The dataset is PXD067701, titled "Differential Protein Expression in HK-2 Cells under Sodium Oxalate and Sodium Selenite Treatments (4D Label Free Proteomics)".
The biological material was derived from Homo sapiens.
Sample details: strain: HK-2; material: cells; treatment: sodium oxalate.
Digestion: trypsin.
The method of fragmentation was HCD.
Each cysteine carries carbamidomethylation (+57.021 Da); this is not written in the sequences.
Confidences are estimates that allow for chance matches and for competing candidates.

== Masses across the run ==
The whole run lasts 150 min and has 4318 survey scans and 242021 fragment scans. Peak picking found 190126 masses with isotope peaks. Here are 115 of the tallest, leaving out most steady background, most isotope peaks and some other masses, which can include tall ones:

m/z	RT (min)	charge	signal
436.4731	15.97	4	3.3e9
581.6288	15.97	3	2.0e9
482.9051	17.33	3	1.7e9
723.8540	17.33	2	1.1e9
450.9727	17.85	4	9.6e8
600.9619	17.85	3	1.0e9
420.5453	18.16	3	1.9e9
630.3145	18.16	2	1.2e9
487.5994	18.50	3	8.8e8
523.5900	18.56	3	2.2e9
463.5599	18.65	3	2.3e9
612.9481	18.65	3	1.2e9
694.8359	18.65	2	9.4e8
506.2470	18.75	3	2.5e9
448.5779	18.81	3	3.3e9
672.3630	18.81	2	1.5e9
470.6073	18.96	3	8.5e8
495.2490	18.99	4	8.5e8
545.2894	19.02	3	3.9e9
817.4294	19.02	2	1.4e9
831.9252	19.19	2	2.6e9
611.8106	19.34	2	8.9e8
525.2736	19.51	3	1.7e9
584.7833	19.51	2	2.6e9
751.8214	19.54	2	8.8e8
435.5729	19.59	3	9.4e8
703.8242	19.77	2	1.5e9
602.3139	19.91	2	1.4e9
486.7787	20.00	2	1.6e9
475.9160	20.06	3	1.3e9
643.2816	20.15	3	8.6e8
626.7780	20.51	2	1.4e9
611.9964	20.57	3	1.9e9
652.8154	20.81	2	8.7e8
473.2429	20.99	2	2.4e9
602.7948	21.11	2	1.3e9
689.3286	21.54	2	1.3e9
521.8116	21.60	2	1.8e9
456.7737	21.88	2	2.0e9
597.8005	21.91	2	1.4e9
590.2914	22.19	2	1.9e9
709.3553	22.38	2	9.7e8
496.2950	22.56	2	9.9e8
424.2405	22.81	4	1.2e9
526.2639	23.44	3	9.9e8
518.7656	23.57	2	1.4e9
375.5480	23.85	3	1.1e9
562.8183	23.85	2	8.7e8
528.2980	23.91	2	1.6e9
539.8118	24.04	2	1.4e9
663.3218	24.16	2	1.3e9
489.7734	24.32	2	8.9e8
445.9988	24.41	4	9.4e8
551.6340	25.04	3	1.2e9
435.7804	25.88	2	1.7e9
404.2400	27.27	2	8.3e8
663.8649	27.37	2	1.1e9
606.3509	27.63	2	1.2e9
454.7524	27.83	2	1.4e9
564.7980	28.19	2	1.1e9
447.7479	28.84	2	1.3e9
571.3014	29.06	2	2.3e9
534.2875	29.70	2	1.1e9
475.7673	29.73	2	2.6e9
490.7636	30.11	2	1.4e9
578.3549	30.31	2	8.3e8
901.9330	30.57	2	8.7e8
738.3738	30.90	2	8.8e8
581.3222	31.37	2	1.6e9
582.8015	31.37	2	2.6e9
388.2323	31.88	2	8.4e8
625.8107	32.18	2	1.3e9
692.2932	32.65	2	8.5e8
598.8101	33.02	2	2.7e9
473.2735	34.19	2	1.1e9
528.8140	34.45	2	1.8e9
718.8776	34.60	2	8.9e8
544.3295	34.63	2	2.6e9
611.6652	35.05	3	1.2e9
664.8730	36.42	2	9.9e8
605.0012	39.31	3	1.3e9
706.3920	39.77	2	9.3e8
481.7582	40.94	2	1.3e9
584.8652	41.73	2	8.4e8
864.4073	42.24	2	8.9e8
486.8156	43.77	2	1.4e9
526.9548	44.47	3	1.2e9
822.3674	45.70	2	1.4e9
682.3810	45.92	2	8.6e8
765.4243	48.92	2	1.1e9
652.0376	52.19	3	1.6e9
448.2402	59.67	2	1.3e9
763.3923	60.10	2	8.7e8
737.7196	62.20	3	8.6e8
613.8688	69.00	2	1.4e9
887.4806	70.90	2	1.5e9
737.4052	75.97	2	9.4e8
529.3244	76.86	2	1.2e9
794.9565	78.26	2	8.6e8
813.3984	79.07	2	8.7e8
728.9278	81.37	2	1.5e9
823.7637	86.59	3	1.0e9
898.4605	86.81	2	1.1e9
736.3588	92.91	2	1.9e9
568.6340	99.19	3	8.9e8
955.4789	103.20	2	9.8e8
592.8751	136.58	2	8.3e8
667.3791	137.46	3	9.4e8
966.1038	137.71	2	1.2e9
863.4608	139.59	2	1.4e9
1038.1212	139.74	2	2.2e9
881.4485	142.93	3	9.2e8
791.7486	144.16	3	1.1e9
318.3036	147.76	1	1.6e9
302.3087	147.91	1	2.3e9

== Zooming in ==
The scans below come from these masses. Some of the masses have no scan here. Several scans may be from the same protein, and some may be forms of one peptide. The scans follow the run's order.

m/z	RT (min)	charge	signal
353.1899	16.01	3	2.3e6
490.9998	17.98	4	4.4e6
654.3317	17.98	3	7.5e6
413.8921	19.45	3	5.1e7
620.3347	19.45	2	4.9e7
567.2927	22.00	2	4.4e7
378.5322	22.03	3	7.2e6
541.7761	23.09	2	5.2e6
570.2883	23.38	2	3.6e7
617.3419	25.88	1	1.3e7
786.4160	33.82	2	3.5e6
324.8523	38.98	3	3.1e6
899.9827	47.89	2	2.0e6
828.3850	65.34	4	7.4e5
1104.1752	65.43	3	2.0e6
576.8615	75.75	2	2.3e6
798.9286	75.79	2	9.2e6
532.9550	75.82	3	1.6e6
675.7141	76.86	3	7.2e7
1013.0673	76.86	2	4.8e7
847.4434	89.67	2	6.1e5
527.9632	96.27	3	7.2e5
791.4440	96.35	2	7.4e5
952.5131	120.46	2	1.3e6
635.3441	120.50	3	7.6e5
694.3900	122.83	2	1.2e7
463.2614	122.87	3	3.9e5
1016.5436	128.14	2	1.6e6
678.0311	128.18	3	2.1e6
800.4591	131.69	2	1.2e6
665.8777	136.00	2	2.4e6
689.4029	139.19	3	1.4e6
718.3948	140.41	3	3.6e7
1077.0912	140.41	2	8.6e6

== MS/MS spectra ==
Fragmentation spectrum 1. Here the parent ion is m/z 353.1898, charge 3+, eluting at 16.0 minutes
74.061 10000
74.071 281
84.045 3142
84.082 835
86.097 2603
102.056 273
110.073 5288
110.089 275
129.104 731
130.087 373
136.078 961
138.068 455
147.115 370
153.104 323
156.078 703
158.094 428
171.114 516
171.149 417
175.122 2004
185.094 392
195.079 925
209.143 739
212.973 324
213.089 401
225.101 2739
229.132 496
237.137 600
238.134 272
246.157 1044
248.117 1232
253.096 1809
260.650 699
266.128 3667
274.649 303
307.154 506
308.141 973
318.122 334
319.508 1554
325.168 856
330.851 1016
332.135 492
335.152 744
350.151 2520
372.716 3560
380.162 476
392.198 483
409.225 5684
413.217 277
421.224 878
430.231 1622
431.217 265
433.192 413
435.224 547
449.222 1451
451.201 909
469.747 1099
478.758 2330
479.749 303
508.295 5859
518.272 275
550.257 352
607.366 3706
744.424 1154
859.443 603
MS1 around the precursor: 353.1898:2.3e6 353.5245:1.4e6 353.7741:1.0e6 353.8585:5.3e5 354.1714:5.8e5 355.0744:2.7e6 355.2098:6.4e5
Candidates:
#1 TPDHVVYAR	high, 99%
Source protein: Caveolae-associated protein 1 (CAVIN1, Q6NZI2)
Peak annotations: y1 = 175.12, y2 = 246.16, y3 = 409.23, y4 = 508.30, y5 = 607.37, y6 = 744.42, y6++ = 372.72, y7 = 859.44, y7++ = 430.23, y8++ = 478.76, y8+++ = 319.51, b4 = 451.20, b6++ = 325.17, y1-NH3 = 158.09, y2-NH3 = 229.13, y3-NH3 = 392.20, y7-H2O++ = 421.22, y8-H2O++ = 469.75, b4-H2O = 433.19, a1 = 74.06, a2 = 171.11, internal-PD-CO = 185.09, internal-HV-CO = 209.14, internal-PD = 213.09, internal-DH-CO = 225.10, internal-HV = 237.14, internal-DH = 253.10, internal-PDH = 350.15, internal-PDHV = 449.22, imm(H) = 110.07, imm(Y) = 136.08

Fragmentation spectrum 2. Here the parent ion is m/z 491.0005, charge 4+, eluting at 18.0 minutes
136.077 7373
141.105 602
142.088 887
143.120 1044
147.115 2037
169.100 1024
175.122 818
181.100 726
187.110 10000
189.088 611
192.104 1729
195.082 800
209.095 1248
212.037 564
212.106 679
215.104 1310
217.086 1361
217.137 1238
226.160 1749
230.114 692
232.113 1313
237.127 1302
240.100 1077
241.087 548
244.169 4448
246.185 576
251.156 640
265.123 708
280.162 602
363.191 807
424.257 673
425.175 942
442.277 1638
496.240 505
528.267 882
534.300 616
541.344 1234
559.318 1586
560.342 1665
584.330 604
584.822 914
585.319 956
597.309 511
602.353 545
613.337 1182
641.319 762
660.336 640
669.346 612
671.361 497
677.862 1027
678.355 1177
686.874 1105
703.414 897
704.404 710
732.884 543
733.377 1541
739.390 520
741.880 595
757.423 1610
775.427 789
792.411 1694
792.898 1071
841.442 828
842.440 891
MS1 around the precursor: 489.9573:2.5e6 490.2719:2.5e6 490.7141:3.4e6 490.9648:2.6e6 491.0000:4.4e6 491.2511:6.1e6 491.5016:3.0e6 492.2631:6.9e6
Candidates:
#1 DVYTQWHQQSQSTKPK	fairly high, 90%
Source protein: Palladin (PALLD, Q8WX93)
Peak annotations: y1 = 147.12, y2 = 244.17, y5 = 560.34, y7 = 775.43, y10++ = 584.82, y11++ = 677.86, y12++ = 741.88, y13++ = 792.41, b2 = 215.10, y6-NH3 = 671.36, y7-H2O = 757.42, y11-NH3++ = 669.35, y12-H2O++ = 732.88, y12-NH3++ = 733.38, a2 = 187.11, internal-ST = 189.09, internal-TQ-H2O = 212.11, internal-TQ = 230.11, internal-YT-CO = 237.13, internal-YT = 265.12, imm(Y) = 136.08, y10++ iso1 = 585.32

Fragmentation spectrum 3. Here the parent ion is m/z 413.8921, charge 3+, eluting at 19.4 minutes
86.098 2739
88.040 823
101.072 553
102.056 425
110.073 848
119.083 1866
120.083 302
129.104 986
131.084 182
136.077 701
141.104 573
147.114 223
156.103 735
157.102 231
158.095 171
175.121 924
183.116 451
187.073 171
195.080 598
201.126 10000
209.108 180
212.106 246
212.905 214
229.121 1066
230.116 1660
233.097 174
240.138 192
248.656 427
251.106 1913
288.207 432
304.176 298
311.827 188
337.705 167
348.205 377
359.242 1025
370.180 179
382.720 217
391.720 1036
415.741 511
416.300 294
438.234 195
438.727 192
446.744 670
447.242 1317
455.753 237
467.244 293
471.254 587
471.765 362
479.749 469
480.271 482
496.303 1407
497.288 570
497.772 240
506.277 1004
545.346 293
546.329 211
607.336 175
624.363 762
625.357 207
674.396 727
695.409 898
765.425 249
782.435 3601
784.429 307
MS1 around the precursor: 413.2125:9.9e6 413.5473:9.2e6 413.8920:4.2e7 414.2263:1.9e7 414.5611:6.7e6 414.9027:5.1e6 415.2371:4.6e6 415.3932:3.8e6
Candidates:
#1 DITQSAQHALR	high, 99%
Source protein: Interleukin enhancer-binding factor 3 (ILF3, Q12906)
Peak annotations: y1 = 175.12, y2 = 288.21, y3 = 359.24, y4 = 496.30, y4++ = 248.66, y5 = 624.36, y6 = 695.41, y6++ = 348.21, y7 = 782.44, y7++ = 391.72, y8++ = 455.75, y9++ = 506.28, b2 = 229.12, y1-NH3 = 158.10, y5-NH3 = 607.34, y5-NH3++ = 304.18, y7-H2O++ = 382.72, y8-H2O++ = 446.74, y8-NH3++ = 447.24, a1 = 88.04, a2 = 201.13, internal-TQ-H2O = 212.11, internal-TQ = 230.12, imm(L/I) = 86.10, imm(Q) = 101.07, imm(H) = 110.07

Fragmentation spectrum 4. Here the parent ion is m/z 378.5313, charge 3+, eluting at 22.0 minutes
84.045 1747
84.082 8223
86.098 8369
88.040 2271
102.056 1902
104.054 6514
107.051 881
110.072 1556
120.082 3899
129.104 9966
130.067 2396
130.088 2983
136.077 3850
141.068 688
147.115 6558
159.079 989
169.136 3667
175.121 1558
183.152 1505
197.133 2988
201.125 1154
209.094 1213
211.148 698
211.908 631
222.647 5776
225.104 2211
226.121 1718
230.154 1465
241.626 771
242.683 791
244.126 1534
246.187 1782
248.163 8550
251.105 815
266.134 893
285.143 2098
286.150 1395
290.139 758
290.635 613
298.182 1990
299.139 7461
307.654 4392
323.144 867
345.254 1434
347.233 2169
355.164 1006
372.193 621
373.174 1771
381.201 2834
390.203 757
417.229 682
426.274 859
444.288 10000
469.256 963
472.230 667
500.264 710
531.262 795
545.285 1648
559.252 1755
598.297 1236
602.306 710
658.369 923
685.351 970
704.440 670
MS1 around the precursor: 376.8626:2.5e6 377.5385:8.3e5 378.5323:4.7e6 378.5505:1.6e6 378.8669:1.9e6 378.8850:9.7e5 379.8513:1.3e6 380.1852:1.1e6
Candidates:
#1 DKEWMPVTK	high, 99%
Source protein: Small ribosomal subunit protein uS5 (RPS2, P15880)
Peak annotations: y1 = 147.12, y2 = 248.16, y3 = 347.23, y4 = 444.29, y4++ = 222.65, y6++ = 381.20, b2 = 244.13, b3 = 373.17, b4 = 559.25, y1-H2O = 129.10, y1-NH3 = 130.09, y2-H2O = 230.15, y4-H2O = 426.27, b2-H2O = 226.12, b3-H2O = 355.16, a1 = 88.04, a4 = 531.26, imm(E-H2O) = 84.05, imm(K-NH3) = 84.08, imm(E) = 102.06, imm(M) = 104.05

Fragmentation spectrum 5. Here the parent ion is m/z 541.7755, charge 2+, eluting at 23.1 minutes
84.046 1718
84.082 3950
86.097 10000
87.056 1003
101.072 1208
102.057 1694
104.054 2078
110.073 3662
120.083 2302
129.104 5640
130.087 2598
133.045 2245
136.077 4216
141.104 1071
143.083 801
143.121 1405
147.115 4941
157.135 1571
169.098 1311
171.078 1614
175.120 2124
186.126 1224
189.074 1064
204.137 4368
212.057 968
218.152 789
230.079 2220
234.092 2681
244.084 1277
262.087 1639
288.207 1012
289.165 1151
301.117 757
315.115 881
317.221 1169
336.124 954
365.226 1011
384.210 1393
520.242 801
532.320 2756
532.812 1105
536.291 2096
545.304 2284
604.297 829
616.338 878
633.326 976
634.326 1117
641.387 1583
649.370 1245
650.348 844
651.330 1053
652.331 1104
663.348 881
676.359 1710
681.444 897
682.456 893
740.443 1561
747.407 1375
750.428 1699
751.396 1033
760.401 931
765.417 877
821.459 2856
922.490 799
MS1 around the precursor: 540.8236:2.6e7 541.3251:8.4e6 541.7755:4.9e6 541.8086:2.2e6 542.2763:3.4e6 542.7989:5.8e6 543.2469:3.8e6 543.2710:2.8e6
Candidates:
#1 CTATLGNFAK	high, 99%
Source protein: Small ribosomal subunit protein uS5 (RPS2, P15880)
Peak annotations: y1 = 147.12, y2 = 218.15, y3 = 365.23, y5 = 536.29, y6 = 649.37, y7 = 750.43, y8 = 821.46, y9 = 922.49, b2 = 262.09, y1-H2O = 129.10, y1-NH3 = 130.09, b3-H2O = 315.12, a1 = 133.05, a2 = 234.09, imm(K-NH3) = 84.08, imm(L/I) = 86.10, imm(N) = 87.06, imm(F) = 120.08

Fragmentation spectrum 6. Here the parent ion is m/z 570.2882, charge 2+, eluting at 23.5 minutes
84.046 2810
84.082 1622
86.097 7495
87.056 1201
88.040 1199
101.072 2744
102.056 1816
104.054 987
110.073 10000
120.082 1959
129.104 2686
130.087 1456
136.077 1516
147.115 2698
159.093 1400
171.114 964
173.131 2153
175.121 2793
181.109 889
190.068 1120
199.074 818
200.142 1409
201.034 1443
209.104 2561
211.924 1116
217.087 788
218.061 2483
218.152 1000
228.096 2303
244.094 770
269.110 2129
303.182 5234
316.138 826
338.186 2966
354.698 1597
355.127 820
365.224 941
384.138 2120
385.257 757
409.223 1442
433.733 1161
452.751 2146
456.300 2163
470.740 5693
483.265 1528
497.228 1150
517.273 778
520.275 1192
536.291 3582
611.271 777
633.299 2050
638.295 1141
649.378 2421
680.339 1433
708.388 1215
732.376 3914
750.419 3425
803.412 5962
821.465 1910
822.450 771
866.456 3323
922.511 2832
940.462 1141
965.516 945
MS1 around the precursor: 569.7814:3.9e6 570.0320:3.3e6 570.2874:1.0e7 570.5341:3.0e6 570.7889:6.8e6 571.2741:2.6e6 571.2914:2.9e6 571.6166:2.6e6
Relative to scan 5, the neutral mass is about 57.03 Da heavier. Shared peaks include scan 5's y1, y2, y3, y5, y6, y7, y8 and y9.
Candidates:
#1 GCTATLGNFAK	high, 99%
Source protein: Small ribosomal subunit protein uS5 (RPS2, P15880)
Peak annotations: y1 = 147.12, y2 = 218.15, y3 = 365.22, y5 = 536.29, y6 = 649.38, y7 = 750.42, y8 = 821.47, y9 = 922.51, b2 = 218.06, y1-H2O = 129.10, y1-NH3 = 130.09, y2-H2O = 200.14, y9-H2O++ = 452.75, a2 = 190.07, imm(K-NH3) = 84.08, imm(L/I) = 86.10, imm(N) = 87.06, imm(F) = 120.08
Probably mixed in: MHDLNTDQENLVGTHDAPIR, charge 4, m/z 569.78; its peaks: y1 = 175.12, b2 = 269.11, b3 = 384.14, y4 = 456.30, b4 = 497.23, b5 = 611.27, y6 = 708.39, y8 = 866.46

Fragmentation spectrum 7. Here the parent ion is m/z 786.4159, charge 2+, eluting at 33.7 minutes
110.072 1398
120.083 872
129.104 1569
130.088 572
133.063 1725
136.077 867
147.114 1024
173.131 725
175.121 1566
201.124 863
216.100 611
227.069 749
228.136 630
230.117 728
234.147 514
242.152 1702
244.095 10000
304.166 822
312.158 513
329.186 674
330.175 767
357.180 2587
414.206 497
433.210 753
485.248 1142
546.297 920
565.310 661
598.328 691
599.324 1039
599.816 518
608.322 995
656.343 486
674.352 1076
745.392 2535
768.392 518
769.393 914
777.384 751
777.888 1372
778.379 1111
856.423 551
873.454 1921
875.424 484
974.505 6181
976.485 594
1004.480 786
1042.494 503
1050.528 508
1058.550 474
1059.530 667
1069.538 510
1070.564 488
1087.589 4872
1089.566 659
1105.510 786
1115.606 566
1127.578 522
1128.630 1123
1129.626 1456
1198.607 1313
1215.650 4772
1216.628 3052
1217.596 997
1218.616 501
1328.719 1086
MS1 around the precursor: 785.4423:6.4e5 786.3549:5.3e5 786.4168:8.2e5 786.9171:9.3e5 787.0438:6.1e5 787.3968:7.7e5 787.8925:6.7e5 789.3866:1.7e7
Candidates:
#1 DQIQLTQAQLEER	high, 99%
Source protein: Caveolae-associated protein 1 (CAVIN1, Q6NZI2)
Peak annotations: y1 = 175.12, y2 = 304.17, y3 = 433.21, y4 = 546.30, y5 = 674.35, y6 = 745.39, y7 = 873.45, y8 = 974.51, y9 = 1087.59, y10 = 1215.65, y10++ = 608.32, y11 = 1328.72, b2 = 244.10, b3 = 357.18, b4 = 485.25, b5 = 598.33, y5-H2O = 656.34, y7-NH3 = 856.42, y9-NH3 = 1070.56, y10-NH3 = 1198.61, y10-H2O++ = 599.32, y10-NH3++ = 599.82, b2-NH3 = 227.07, a2 = 216.10, a3 = 329.19, internal-TQ = 230.12, internal-QI = 242.15

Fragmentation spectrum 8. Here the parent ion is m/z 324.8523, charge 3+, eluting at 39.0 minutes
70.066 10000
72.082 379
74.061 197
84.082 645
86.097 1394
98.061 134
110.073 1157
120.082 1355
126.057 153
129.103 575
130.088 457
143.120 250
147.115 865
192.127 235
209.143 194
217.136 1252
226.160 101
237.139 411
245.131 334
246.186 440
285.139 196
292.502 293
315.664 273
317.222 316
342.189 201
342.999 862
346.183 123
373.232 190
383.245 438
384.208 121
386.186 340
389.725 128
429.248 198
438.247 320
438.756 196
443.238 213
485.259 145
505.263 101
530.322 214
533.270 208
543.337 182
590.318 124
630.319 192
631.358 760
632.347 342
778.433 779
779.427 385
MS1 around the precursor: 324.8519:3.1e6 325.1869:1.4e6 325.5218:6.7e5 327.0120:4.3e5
Candidates:
#1 PPFTFHVK	high, 99%
Source protein: Caveolae-associated protein 1 (CAVIN1, Q6NZI2)
Peak annotations: y1 = 147.12, y1++ = 74.06, y2 = 246.19, y3 = 383.25, y3++ = 192.13, y5 = 631.36, y6 = 778.43, y6++ = 389.73, y7++ = 438.25, y7+++ = 292.50, b3 = 342.19, b4 = 443.24, y1-H2O = 129.10, y1-NH3 = 130.09, y7-H2O++ = 429.25, internal-HV-CO = 209.14, internal-PF-CO = 217.14, internal-HV = 237.14, internal-PF = 245.13, internal-FH = 285.14, internal-FHV = 384.21, internal-TFH = 386.19, internal-TFHV = 485.26, imm(P) = 70.07, imm(V) = 72.08, imm(K-NH3) = 84.08, imm(H) = 110.07, imm(F) = 120.08

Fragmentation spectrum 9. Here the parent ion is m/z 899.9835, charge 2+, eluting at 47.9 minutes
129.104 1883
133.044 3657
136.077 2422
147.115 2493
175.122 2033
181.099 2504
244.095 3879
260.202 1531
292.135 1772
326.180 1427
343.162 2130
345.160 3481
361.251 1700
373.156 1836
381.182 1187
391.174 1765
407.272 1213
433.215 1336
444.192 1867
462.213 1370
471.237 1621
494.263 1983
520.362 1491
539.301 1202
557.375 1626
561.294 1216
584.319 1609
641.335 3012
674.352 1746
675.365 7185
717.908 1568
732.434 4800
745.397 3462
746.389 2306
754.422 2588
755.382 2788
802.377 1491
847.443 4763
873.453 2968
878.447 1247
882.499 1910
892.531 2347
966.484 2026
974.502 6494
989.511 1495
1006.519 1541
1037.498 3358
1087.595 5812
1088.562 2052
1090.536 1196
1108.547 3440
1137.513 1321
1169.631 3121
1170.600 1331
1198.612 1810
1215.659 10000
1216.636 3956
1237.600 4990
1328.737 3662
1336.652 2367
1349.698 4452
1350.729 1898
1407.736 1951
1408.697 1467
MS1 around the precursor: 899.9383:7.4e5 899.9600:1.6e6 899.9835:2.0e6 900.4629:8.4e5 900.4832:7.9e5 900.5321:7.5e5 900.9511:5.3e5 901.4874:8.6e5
Against scan 7, this peptide measures about 227.14 Da heavier. The peaks in common include scan 7's y3, y5, y6, y7, y8, y9, y10 and y11. Shifted by that mass: that scan's b3 to 584.32 (b6 here).
Candidates:
#1 GAVDQIQLTQAQLEER	high, 98%
Source protein: Caveolae-associated protein 1 (CAVIN1, Q6NZI2)
Peak annotations: y1 = 175.12, y3 = 433.22, y5 = 674.35, y6 = 745.40, y7 = 873.45, y8 = 974.50, y9 = 1087.60, y10 = 1215.66, y11 = 1328.74, b4 = 343.16, b6 = 584.32, y10-NH3 = 1198.61, b13-NH3 = 1349.70

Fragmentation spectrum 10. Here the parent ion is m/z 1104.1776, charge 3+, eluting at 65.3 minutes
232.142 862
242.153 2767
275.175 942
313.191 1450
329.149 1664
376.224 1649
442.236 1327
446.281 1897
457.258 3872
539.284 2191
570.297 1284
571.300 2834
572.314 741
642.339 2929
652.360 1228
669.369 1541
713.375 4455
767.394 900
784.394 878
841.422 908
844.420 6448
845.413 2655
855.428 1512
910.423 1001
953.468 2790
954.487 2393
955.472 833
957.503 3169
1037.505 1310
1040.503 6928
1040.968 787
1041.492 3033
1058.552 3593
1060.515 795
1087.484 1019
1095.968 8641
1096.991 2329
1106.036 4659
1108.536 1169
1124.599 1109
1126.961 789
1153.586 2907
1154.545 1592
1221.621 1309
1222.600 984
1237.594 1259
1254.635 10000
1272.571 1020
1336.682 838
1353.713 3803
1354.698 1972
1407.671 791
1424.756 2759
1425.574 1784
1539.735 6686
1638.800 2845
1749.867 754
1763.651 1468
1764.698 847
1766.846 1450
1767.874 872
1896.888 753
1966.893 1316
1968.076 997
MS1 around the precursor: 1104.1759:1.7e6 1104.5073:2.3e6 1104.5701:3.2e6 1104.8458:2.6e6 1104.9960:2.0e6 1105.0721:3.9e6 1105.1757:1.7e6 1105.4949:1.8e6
Candidates:
#1 DLDGTCSLHTTASTLDDDGNYTIMAANPQGR	fairly high, 90%
Source protein: Palladin (PALLD, Q8WX93)
Peak annotations: y2 = 232.14, y4 = 457.26, y5 = 571.30, y6 = 642.34, y7 = 713.38, y8 = 844.42, y9 = 957.50, y10 = 1058.55, y11 = 1221.62, b12 = 1272.57, b21++ = 1126.96
Probably mixed in: IQAEQVDAVTLSGEDIYTAGK, charge 2, m/z 1104.57; its peaks: b2 = 242.15, y3 = 275.18, b3 = 313.19, y4 = 376.22, b4 = 442.24, b5 = 570.30, b7 = 784.39, b8 = 855.43, y9 = 953.47, y10 = 1040.50, y11 = 1153.59, y12 = 1254.64, y13 = 1353.71

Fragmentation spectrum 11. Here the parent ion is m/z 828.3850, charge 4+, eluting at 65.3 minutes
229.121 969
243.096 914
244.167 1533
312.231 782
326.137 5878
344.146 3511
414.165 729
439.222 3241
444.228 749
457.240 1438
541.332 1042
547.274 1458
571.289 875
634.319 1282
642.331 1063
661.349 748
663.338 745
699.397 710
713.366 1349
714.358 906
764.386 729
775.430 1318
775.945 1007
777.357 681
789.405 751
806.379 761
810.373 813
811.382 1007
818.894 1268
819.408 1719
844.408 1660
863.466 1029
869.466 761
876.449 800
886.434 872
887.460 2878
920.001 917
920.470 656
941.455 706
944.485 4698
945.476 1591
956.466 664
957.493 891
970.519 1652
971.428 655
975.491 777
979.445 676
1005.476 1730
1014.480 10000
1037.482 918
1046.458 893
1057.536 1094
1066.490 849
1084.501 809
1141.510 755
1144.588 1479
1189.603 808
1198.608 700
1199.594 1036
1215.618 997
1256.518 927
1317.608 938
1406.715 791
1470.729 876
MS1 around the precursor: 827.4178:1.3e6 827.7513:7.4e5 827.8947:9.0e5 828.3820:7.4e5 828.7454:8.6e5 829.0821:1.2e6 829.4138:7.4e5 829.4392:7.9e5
The same neutral mass as scan 10, at another charge and at about the same time. The peaks in common include that scan's y5, y6, y7, y8 and y9.
Candidates:
#1 DLDGTCSLHTTASTLDDDGNYTIMAANPQGR	low, 60%
#2 something else	low, 40%
Source protein: Palladin (PALLD, Q8WX93), if the peptide is right
Peak annotations: y5 = 571.29, y6 = 642.33, y7 = 713.37, y8 = 844.41, y9 = 957.49, b2 = 229.12, b3 = 344.15, b3-H2O = 326.14

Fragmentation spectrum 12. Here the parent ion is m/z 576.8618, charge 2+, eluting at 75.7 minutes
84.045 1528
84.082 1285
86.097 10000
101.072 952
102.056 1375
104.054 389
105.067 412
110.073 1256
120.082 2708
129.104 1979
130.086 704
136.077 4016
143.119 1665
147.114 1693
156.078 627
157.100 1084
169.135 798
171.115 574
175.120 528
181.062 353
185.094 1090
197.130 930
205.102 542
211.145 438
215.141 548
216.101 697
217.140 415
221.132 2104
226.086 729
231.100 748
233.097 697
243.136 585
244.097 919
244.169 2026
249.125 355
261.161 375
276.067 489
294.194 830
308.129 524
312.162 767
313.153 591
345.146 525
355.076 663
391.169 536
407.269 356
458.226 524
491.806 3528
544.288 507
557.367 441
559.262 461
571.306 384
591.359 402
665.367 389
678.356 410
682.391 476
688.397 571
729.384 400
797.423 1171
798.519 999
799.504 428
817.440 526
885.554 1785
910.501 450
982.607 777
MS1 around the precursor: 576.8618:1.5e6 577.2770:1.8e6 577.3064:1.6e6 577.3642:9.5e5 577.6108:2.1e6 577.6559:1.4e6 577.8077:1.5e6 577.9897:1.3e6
Candidates:
#1 GLPSGAILSLPK	high, 99%
Source protein: ER membrane protein complex subunit 1 (EMC1, Q8N766)
Peak annotations: y1 = 147.11, y2 = 244.17, y5 = 557.37, y8 = 798.52, y9 = 885.55, y10 = 982.61, y10++ = 491.81, b2 = 171.12, y1-H2O = 129.10, y1-NH3 = 130.09, a2 = 143.12, internal-SGA = 216.10, internal-PSGA = 313.15, imm(K-NH3) = 84.08, imm(L/I) = 86.10

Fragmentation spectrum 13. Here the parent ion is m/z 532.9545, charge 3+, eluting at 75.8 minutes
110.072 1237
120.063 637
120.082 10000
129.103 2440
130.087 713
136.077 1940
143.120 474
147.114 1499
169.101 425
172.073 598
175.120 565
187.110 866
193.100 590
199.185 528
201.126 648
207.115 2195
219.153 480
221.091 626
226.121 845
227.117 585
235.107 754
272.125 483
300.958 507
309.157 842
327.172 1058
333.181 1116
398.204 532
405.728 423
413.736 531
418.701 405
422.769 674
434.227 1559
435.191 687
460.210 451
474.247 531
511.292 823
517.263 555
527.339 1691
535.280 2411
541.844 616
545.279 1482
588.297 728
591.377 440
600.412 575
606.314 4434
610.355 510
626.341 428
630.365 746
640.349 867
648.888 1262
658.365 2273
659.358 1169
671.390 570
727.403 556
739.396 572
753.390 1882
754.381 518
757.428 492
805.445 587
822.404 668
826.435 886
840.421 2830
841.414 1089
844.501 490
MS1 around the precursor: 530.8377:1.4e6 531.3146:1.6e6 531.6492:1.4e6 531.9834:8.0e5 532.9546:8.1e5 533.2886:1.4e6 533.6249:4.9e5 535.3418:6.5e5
Candidates:
#1 FPQTALVSFATTGEK	high, 99%
Source protein: ER membrane protein complex subunit 1 (EMC1, Q8N766)
Peak annotations: y1 = 147.11, y3 = 333.18, y4 = 434.23, y5 = 535.28, y6 = 606.31, y7 = 753.39, y8 = 840.42, b4 = 474.25, b5 = 545.28, b6 = 658.37, b7 = 757.43, y1-H2O = 129.10, y1-NH3 = 130.09, y5-H2O = 517.26, y8-H2O = 822.40, b6-H2O = 640.35, a6 = 630.37, internal-VS-H2O = 169.10, internal-VS = 187.11, internal-PQ = 226.12, internal-PQT = 327.17, internal-PQTAL = 511.29, imm(F) = 120.08

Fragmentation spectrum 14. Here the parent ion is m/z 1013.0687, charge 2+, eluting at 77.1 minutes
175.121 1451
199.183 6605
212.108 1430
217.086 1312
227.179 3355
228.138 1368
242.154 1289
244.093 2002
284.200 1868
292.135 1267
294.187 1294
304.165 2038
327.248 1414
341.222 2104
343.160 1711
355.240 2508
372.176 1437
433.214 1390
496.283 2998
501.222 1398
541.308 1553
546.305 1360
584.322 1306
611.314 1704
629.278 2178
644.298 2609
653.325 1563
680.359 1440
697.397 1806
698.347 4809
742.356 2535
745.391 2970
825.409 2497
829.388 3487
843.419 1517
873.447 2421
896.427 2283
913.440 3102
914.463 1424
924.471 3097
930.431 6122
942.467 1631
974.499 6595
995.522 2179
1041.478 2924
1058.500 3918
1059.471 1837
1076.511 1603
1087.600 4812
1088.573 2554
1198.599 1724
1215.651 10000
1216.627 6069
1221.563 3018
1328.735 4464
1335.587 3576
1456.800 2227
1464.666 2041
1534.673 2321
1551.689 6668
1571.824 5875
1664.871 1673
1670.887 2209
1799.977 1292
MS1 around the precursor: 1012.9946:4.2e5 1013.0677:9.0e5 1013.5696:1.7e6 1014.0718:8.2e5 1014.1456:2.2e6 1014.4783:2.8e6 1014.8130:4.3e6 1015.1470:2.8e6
Relative to scan 9, the neutral mass is about 226.17 Da heavier. Shared peaks include that scan's y1, y3, y6, y7, y8, y9, y10 and y11.
Candidates:
#1 IIGAVDQIQLTQAQLEER	high, 99%
Source protein: Caveolae-associated protein 1 (CAVIN1, Q6NZI2)
Peak annotations: y1 = 175.12, y2 = 304.17, y3 = 433.21, y4 = 546.31, y6 = 745.39, y7 = 873.45, y8 = 974.50, y9 = 1087.60, y10 = 1215.65, y11 = 1328.74, y12 = 1456.80, y13 = 1571.82, y14 = 1670.89, b2 = 227.18, b3 = 284.20, b4 = 355.24, b7 = 697.40, b7-NH3 = 680.36, a2 = 199.18, internal-GAV = 228.14, internal-IGA = 242.15, internal-IGAV = 341.22

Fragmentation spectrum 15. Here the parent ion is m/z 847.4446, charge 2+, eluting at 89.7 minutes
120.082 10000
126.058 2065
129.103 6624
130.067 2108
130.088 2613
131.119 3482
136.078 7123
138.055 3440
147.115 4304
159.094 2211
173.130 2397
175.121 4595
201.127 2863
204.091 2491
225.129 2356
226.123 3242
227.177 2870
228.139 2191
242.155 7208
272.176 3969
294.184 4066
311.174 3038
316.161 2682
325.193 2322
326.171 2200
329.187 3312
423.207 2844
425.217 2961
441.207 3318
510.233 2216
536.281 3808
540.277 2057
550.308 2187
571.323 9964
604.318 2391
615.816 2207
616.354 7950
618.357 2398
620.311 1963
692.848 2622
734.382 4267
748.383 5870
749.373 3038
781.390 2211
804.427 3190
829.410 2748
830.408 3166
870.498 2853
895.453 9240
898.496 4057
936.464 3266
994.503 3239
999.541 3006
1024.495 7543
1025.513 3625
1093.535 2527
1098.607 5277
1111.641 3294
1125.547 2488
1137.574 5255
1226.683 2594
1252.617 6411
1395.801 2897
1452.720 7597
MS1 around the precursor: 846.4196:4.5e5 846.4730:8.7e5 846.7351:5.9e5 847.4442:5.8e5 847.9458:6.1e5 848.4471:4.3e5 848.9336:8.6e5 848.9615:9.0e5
Candidates:
#1 LQSLDLEFGSGFQPR	high, 99%
Source protein: ER membrane protein complex subunit 1 (EMC1, Q8N766)
Peak annotations: y1 = 175.12, y2 = 272.18, y5 = 604.32, y7 = 748.38, y8 = 895.45, y9 = 1024.50, y10 = 1137.57, y11 = 1252.62, y13 = 1452.72, b2 = 242.16, b3 = 329.19, b2-NH3 = 225.13, b3-H2O = 311.17, b5-NH3 = 540.28, imm(F) = 120.08

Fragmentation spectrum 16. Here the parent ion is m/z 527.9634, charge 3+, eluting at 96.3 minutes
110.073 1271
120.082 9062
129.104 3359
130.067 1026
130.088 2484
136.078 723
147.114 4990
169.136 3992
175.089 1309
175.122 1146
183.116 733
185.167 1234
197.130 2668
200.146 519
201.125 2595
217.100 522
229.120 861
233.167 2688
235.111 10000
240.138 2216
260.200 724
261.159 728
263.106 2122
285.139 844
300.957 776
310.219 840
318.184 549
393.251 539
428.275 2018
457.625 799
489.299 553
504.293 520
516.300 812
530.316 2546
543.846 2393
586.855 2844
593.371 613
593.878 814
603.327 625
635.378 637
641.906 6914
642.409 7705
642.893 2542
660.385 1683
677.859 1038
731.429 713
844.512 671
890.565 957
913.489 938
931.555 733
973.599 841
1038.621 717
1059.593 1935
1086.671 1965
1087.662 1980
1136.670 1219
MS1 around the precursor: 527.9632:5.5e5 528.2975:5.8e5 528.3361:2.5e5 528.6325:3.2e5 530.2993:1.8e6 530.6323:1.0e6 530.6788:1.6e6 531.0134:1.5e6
Candidates:
#1 DFFLGASLKDEVLK	high, 99%
Source protein: Small ribosomal subunit protein uS5 (RPS2, P15880)
Peak annotations: y1 = 147.11, y2 = 260.20, y5 = 603.33, y6 = 731.43, y7 = 844.51, y8 = 931.56, y10 = 1059.59, y10++ = 530.32, y11++ = 586.86, y12++ = 660.39, b2 = 263.11, y1-H2O = 129.10, y1-NH3 = 130.09, a2 = 235.11, internal-FLG = 318.18, imm(F) = 120.08

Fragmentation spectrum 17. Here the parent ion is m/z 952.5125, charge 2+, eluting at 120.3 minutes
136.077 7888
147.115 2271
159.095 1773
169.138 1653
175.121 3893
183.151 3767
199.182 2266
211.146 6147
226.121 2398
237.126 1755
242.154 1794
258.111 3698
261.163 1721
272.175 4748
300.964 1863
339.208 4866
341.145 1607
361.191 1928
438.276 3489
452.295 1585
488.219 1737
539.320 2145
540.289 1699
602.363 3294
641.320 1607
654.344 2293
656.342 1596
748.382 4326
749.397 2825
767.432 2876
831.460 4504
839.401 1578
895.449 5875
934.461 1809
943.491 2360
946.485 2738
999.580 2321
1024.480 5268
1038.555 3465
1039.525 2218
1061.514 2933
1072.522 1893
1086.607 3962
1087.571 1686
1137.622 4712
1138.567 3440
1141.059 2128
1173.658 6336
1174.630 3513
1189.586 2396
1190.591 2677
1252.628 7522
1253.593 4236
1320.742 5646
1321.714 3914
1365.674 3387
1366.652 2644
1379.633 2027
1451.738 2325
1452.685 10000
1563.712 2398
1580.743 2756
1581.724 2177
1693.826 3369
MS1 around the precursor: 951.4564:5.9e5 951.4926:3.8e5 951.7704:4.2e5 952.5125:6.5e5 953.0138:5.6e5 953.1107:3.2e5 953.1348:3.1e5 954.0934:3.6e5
Compared with scan 15, the neutral mass is about 210.14 Da heavier. The peaks in common include that scan's y1, y2, y7, y8 and y9. Shifted by that mass: that scan's b2 to 452.30 (b4 here), b3 to 539.32 (b5 here).
Candidates:
#1 IPLQSLDLEFGSGFQPR	high, 99%
Source protein: ER membrane protein complex subunit 1 (EMC1, Q8N766)
Peak annotations: y1 = 175.12, y2 = 272.18, y7 = 748.38, y8 = 895.45, y9 = 1024.48, y12 = 1365.67, y13 = 1452.69, y14 = 1580.74, y15 = 1693.83, b2 = 211.15, b4 = 452.30, b5 = 539.32, b7 = 767.43, a2 = 183.15, parent-H2O++ = 943.49, internal-PLQSLD = 654.34

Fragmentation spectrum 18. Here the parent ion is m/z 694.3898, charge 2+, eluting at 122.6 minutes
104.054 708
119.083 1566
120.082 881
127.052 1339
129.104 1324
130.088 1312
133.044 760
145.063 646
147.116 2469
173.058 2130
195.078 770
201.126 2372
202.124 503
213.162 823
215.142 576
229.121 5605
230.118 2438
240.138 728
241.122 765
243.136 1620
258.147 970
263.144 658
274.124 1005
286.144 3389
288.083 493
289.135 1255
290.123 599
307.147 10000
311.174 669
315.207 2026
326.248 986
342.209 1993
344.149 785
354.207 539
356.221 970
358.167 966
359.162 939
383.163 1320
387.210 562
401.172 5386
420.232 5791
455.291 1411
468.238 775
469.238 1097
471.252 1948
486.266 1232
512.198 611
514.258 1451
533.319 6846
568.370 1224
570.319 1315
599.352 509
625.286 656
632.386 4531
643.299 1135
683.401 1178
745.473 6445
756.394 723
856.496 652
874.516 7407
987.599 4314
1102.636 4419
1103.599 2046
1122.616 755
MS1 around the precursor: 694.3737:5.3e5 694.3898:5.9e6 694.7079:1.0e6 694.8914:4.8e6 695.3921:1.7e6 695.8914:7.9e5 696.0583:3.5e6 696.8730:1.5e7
Candidates:
#1 GDLDLELVLLCK	high, 99%
Source protein: Interleukin enhancer-binding factor 3 (ILF3, Q12906)
Peak annotations: y1 = 147.12, y2 = 307.15, y3 = 420.23, y4 = 533.32, y5 = 632.39, y6 = 745.47, y7 = 874.52, y8 = 987.60, y9 = 1102.64, b2 = 173.06, b3 = 286.14, b4 = 401.17, b5 = 514.26, b6 = 643.30, b7 = 756.39, y1-H2O = 129.10, y1-NH3 = 130.09, y2-H2O = 289.14, y2-NH3 = 290.12, y10-H2O++ = 599.35, b4-H2O = 383.16, b6-H2O = 625.29, a2 = 145.06, a3 = 258.15, internal-DL-CO = 201.13, internal-LV = 213.16, internal-LE-CO = 215.14, internal-DL = 229.12, internal-LE = 243.14, internal-LC = 274.12, internal-LVL = 326.25, internal-LDL = 342.21, internal-DLD = 344.15, internal-LEL = 356.22, internal-DLE = 358.17, internal-LLC = 387.21, internal-LELV = 455.29, internal-LDLE = 471.25, imm(C(cam)) = 133.04

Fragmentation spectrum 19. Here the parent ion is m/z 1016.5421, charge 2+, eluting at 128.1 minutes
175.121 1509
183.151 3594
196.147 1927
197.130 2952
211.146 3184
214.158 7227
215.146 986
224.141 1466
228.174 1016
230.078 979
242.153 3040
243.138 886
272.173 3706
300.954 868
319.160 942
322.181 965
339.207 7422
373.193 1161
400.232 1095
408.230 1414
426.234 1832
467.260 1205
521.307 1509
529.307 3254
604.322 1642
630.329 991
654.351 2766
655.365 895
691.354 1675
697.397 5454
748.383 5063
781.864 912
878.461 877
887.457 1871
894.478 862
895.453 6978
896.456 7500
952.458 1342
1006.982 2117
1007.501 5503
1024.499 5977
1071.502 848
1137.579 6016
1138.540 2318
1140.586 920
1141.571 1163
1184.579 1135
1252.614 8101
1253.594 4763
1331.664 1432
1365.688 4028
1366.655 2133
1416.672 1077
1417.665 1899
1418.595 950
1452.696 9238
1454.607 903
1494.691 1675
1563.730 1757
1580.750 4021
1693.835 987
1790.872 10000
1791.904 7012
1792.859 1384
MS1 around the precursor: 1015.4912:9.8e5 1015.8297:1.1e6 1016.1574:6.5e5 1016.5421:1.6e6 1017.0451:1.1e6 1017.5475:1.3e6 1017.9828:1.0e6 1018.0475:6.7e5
Against scan 17, the neutral mass is about 128.06 Da heavier. The peaks in common include scan 17's y2, y7, y8, y9, y12, y13, y14 and y15. Moved by the same mass: scan 17's b2 to 339.21 (b3 here).
Candidates:
#1 QIPLQSLDLEFGSGFQPR	high, 99%
Source protein: ER membrane protein complex subunit 1 (EMC1, Q8N766)
Peak annotations: y1 = 175.12, y2 = 272.17, y3 = 400.23, y5 = 604.32, y6 = 691.35, y7 = 748.38, y8 = 895.45, y9 = 1024.50, y10 = 1137.58, y11 = 1252.61, y12 = 1365.69, y13 = 1452.70, y14 = 1580.75, y15 = 1693.84, y16 = 1790.87, b2 = 242.15, b3 = 339.21, y14-NH3 = 1563.73, y16-NH3++ = 887.46, b2-H2O = 224.14, b3-NH3 = 322.18, b8-NH3 = 878.46, a2 = 214.16, internal-IP-CO = 183.15, internal-IP = 211.15, internal-PLQS = 426.23, internal-PLQSLD = 654.35, y8 iso1 = 896.46

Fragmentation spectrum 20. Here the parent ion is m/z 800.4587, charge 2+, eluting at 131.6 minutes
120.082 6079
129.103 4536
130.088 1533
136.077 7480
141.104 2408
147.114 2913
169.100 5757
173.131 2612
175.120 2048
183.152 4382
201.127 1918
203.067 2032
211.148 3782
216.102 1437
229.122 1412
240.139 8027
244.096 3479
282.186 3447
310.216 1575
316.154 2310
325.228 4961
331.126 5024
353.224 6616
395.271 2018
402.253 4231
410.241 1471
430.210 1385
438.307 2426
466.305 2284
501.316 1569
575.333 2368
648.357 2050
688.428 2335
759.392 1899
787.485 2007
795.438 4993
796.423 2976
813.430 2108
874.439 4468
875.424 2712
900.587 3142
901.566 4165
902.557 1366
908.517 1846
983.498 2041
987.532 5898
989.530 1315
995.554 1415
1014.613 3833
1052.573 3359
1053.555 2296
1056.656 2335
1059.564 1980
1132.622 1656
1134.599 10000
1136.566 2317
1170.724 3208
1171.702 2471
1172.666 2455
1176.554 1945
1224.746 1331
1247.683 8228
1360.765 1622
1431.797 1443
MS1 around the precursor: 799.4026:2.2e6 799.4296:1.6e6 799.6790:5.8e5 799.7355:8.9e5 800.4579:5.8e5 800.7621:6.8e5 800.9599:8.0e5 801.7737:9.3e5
Candidates:
#1 SDQVNGVLVLSLLDK	fairly high, 90%
Source protein: Caveolae-associated protein 1 (CAVIN1, Q6NZI2)
Peak annotations: y1 = 147.11, y5 = 575.33, y6 = 688.43, y7 = 787.49, y8 = 900.59, y10 = 1056.66, y11 = 1170.72, b2 = 203.07, b3 = 331.13, b8 = 813.43, y1-H2O = 129.10, y1-NH3 = 130.09

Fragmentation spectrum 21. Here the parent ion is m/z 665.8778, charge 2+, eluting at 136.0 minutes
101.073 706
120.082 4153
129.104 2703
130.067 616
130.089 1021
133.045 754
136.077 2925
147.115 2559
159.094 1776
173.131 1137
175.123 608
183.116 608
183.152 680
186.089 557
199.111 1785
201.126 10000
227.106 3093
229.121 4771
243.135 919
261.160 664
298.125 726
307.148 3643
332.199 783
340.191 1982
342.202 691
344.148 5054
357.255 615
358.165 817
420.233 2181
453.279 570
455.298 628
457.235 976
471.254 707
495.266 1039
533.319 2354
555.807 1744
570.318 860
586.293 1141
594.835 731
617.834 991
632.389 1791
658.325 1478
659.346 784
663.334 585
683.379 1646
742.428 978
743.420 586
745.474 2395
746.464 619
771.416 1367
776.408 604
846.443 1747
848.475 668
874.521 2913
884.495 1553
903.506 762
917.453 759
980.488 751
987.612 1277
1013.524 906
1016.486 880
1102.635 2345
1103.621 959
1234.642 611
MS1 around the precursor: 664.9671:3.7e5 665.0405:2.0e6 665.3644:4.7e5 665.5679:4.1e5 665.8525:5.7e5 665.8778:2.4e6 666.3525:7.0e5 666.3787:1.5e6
Against scan 18, this peptide measures about 57.02 Da lighter. Shared peaks include scan 18's y2, y3, y4, y5, y6, y7, y8 and y9. Moved by the same mass: that scan's b3 to 229.12 (b2 here), b4 to 344.15 (b3 here), b5 to 457.24 (b4 here).
Candidates:
#1 DLDLELVLLCK	high, 99%
Source protein: Interleukin enhancer-binding factor 3 (ILF3, Q12906)
Peak annotations: y1 = 147.12, y2 = 307.15, y3 = 420.23, y4 = 533.32, y5 = 632.39, y6 = 745.47, y7 = 874.52, y8 = 987.61, y9 = 1102.64, b2 = 229.12, b3 = 344.15, b4 = 457.24, y1-H2O = 129.10, y1-NH3 = 130.09, a2 = 201.13, internal-LE = 243.14, internal-DLE = 358.17, internal-LDLE = 471.25, imm(C(cam)) = 133.05

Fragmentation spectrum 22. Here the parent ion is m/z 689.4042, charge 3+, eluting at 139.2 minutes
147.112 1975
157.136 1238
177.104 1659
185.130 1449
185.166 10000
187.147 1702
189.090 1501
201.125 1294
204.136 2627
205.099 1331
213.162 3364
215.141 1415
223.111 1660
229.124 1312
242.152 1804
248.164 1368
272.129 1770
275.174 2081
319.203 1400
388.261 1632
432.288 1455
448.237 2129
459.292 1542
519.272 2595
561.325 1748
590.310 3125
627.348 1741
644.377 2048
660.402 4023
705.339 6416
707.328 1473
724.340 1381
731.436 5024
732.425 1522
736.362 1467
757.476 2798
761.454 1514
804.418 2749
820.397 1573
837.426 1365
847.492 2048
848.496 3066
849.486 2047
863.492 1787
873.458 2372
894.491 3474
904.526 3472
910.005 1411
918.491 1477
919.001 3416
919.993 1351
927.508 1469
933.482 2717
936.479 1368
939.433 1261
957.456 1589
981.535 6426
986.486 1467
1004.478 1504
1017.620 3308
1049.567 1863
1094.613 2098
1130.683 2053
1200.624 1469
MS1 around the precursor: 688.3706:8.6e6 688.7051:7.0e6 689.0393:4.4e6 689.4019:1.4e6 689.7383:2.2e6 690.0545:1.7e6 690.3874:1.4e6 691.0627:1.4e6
Candidates:
#1 LVQTEDHLLLFLQQLAGK	high, 99%
Source protein: ER membrane protein complex subunit 1 (EMC1, Q8N766)
Peak annotations: y1 = 147.11, y2 = 204.14, y3 = 275.17, y4 = 388.26, y6 = 644.38, y7 = 757.48, y8 = 904.53, y9 = 1017.62, y10 = 1130.68, y15++ = 863.49, y16++ = 927.51, b2 = 213.16, b8 = 936.48, b9 = 1049.57, y6-NH3 = 627.35, y16-H2O++ = 918.49, y16-NH3++ = 919.00, a2 = 185.17, internal-LAG = 242.15

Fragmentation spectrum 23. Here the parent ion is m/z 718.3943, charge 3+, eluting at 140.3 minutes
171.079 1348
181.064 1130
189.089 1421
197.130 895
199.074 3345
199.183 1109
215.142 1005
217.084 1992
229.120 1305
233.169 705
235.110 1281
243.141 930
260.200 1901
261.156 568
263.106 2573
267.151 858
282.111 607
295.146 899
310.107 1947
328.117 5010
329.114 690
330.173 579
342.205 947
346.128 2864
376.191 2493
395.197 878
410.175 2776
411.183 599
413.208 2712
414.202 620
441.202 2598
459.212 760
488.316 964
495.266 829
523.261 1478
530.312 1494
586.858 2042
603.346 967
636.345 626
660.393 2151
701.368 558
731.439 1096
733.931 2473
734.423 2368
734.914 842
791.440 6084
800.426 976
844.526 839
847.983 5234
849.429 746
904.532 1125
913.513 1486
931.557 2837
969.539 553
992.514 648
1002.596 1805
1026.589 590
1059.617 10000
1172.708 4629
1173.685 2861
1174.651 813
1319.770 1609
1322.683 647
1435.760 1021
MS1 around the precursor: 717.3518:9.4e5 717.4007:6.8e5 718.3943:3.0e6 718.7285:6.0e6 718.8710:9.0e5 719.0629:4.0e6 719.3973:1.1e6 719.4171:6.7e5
Against scan 16, the neutral mass is about 571.29 Da heavier. The peaks in common include that scan's y2, y6, y7, y8, y10, y10++, y11++ and y12++.
Candidates:
#1 ESEIIDFFLGASLKDEVLK	high, 99%
Source protein: Small ribosomal subunit protein uS5 (RPS2, P15880)
Peak annotations: y2 = 260.20, y4 = 488.32, y5 = 603.35, y6 = 731.44, y7 = 844.53, y8 = 931.56, y9 = 1002.60, y10 = 1059.62, y10++ = 530.31, y11 = 1172.71, y11++ = 586.86, y12 = 1319.77, y12++ = 660.39, y13++ = 733.93, y14++ = 791.44, y15++ = 847.98, y16++ = 904.53, b2 = 217.08, b3 = 346.13, b4 = 459.21, b2-H2O = 199.07, b3-H2O = 328.12, b4-H2O = 441.20, a2 = 189.09, internal-ID = 229.12, internal-DF-CO = 235.11, internal-DF = 263.11, internal-FF-CO = 267.15, internal-FF = 295.15, internal-SEI = 330.17, internal-IID = 342.21, internal-IDF = 376.19, internal-DFF = 410.18, internal-IDFF = 523.26

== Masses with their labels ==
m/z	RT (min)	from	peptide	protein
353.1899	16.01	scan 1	TPDHVVYAR	CAVIN1
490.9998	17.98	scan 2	DVYTQWHQQSQSTKPK	PALLD
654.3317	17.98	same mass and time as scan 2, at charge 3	DVYTQWHQQSQSTKPK	PALLD
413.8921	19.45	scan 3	DITQSAQHALR	ILF3
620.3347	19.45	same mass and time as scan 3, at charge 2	DITQSAQHALR	ILF3
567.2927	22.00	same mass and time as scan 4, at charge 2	DKEWMPVTK	RPS2
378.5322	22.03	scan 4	DKEWMPVTK	RPS2
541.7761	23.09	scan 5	CTATLGNFAK	RPS2
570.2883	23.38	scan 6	GCTATLGNFAK	RPS2
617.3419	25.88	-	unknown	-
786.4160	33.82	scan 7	DQIQLTQAQLEER	CAVIN1
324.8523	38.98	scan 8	PPFTFHVK	CAVIN1
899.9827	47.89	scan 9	GAVDQIQLTQAQLEER	CAVIN1
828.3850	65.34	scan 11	DLDGTCSLHTTASTLDDDGNYTIMAANPQGR (uncertain)	PALLD, if the peptide is right
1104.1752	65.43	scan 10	DLDGTCSLHTTASTLDDDGNYTIMAANPQGR	PALLD
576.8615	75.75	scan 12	GLPSGAILSLPK	EMC1
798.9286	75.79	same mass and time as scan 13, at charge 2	FPQTALVSFATTGEK	EMC1
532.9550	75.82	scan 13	FPQTALVSFATTGEK	EMC1
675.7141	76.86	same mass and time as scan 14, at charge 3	IIGAVDQIQLTQAQLEER	CAVIN1
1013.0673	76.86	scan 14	IIGAVDQIQLTQAQLEER	CAVIN1
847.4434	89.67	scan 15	LQSLDLEFGSGFQPR	EMC1
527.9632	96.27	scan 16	DFFLGASLKDEVLK	RPS2
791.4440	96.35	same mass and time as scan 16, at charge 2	DFFLGASLKDEVLK	RPS2
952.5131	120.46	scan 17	IPLQSLDLEFGSGFQPR	EMC1
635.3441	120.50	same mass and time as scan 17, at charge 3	IPLQSLDLEFGSGFQPR	EMC1
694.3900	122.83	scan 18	GDLDLELVLLCK	ILF3
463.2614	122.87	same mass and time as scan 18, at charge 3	GDLDLELVLLCK	ILF3
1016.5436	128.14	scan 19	QIPLQSLDLEFGSGFQPR	EMC1
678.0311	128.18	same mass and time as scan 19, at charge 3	QIPLQSLDLEFGSGFQPR	EMC1
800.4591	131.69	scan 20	SDQVNGVLVLSLLDK	CAVIN1
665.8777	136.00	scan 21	DLDLELVLLCK	ILF3
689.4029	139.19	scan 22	LVQTEDHLLLFLQQLAGK	EMC1
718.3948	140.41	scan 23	ESEIIDFFLGASLKDEVLK	RPS2
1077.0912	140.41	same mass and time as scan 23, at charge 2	ESEIIDFFLGASLKDEVLK	RPS2

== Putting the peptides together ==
- Scans 1, 7, 8, 9, 14 and 20: 6 peptides of Caveolae-associated protein 1 (CAVIN1, Q6NZI2). These scans cover residues 46-78, 302-310 and 319-326 of its 390 residues.
- Scans 2 and 10: 2 peptides of Palladin (PALLD, Q8WX93). These scans cover residues 1053-1083 and 1324-1339 of its 1383 residues. Scan 11 may belong here too.
- Scans 3, 18 and 21: 3 peptides of Interleukin enhancer-binding factor 3 (ILF3, Q12906). These scans cover residues 106-117 and 313-323 of its 894 residues.
- Scans 4, 5, 6, 16 and 23: 5 peptides of Small ribosomal subunit protein uS5 (RPS2, P15880). These scans cover residues 57-65, 90-108 and 228-238 of its 293 residues.
- Scans 12, 13, 15, 17, 19 and 22: 6 peptides of ER membrane protein complex subunit 1 (EMC1, Q8N766). These scans cover residues 258-275, 316-330, 422-439 and 864-875 of its 993 residues.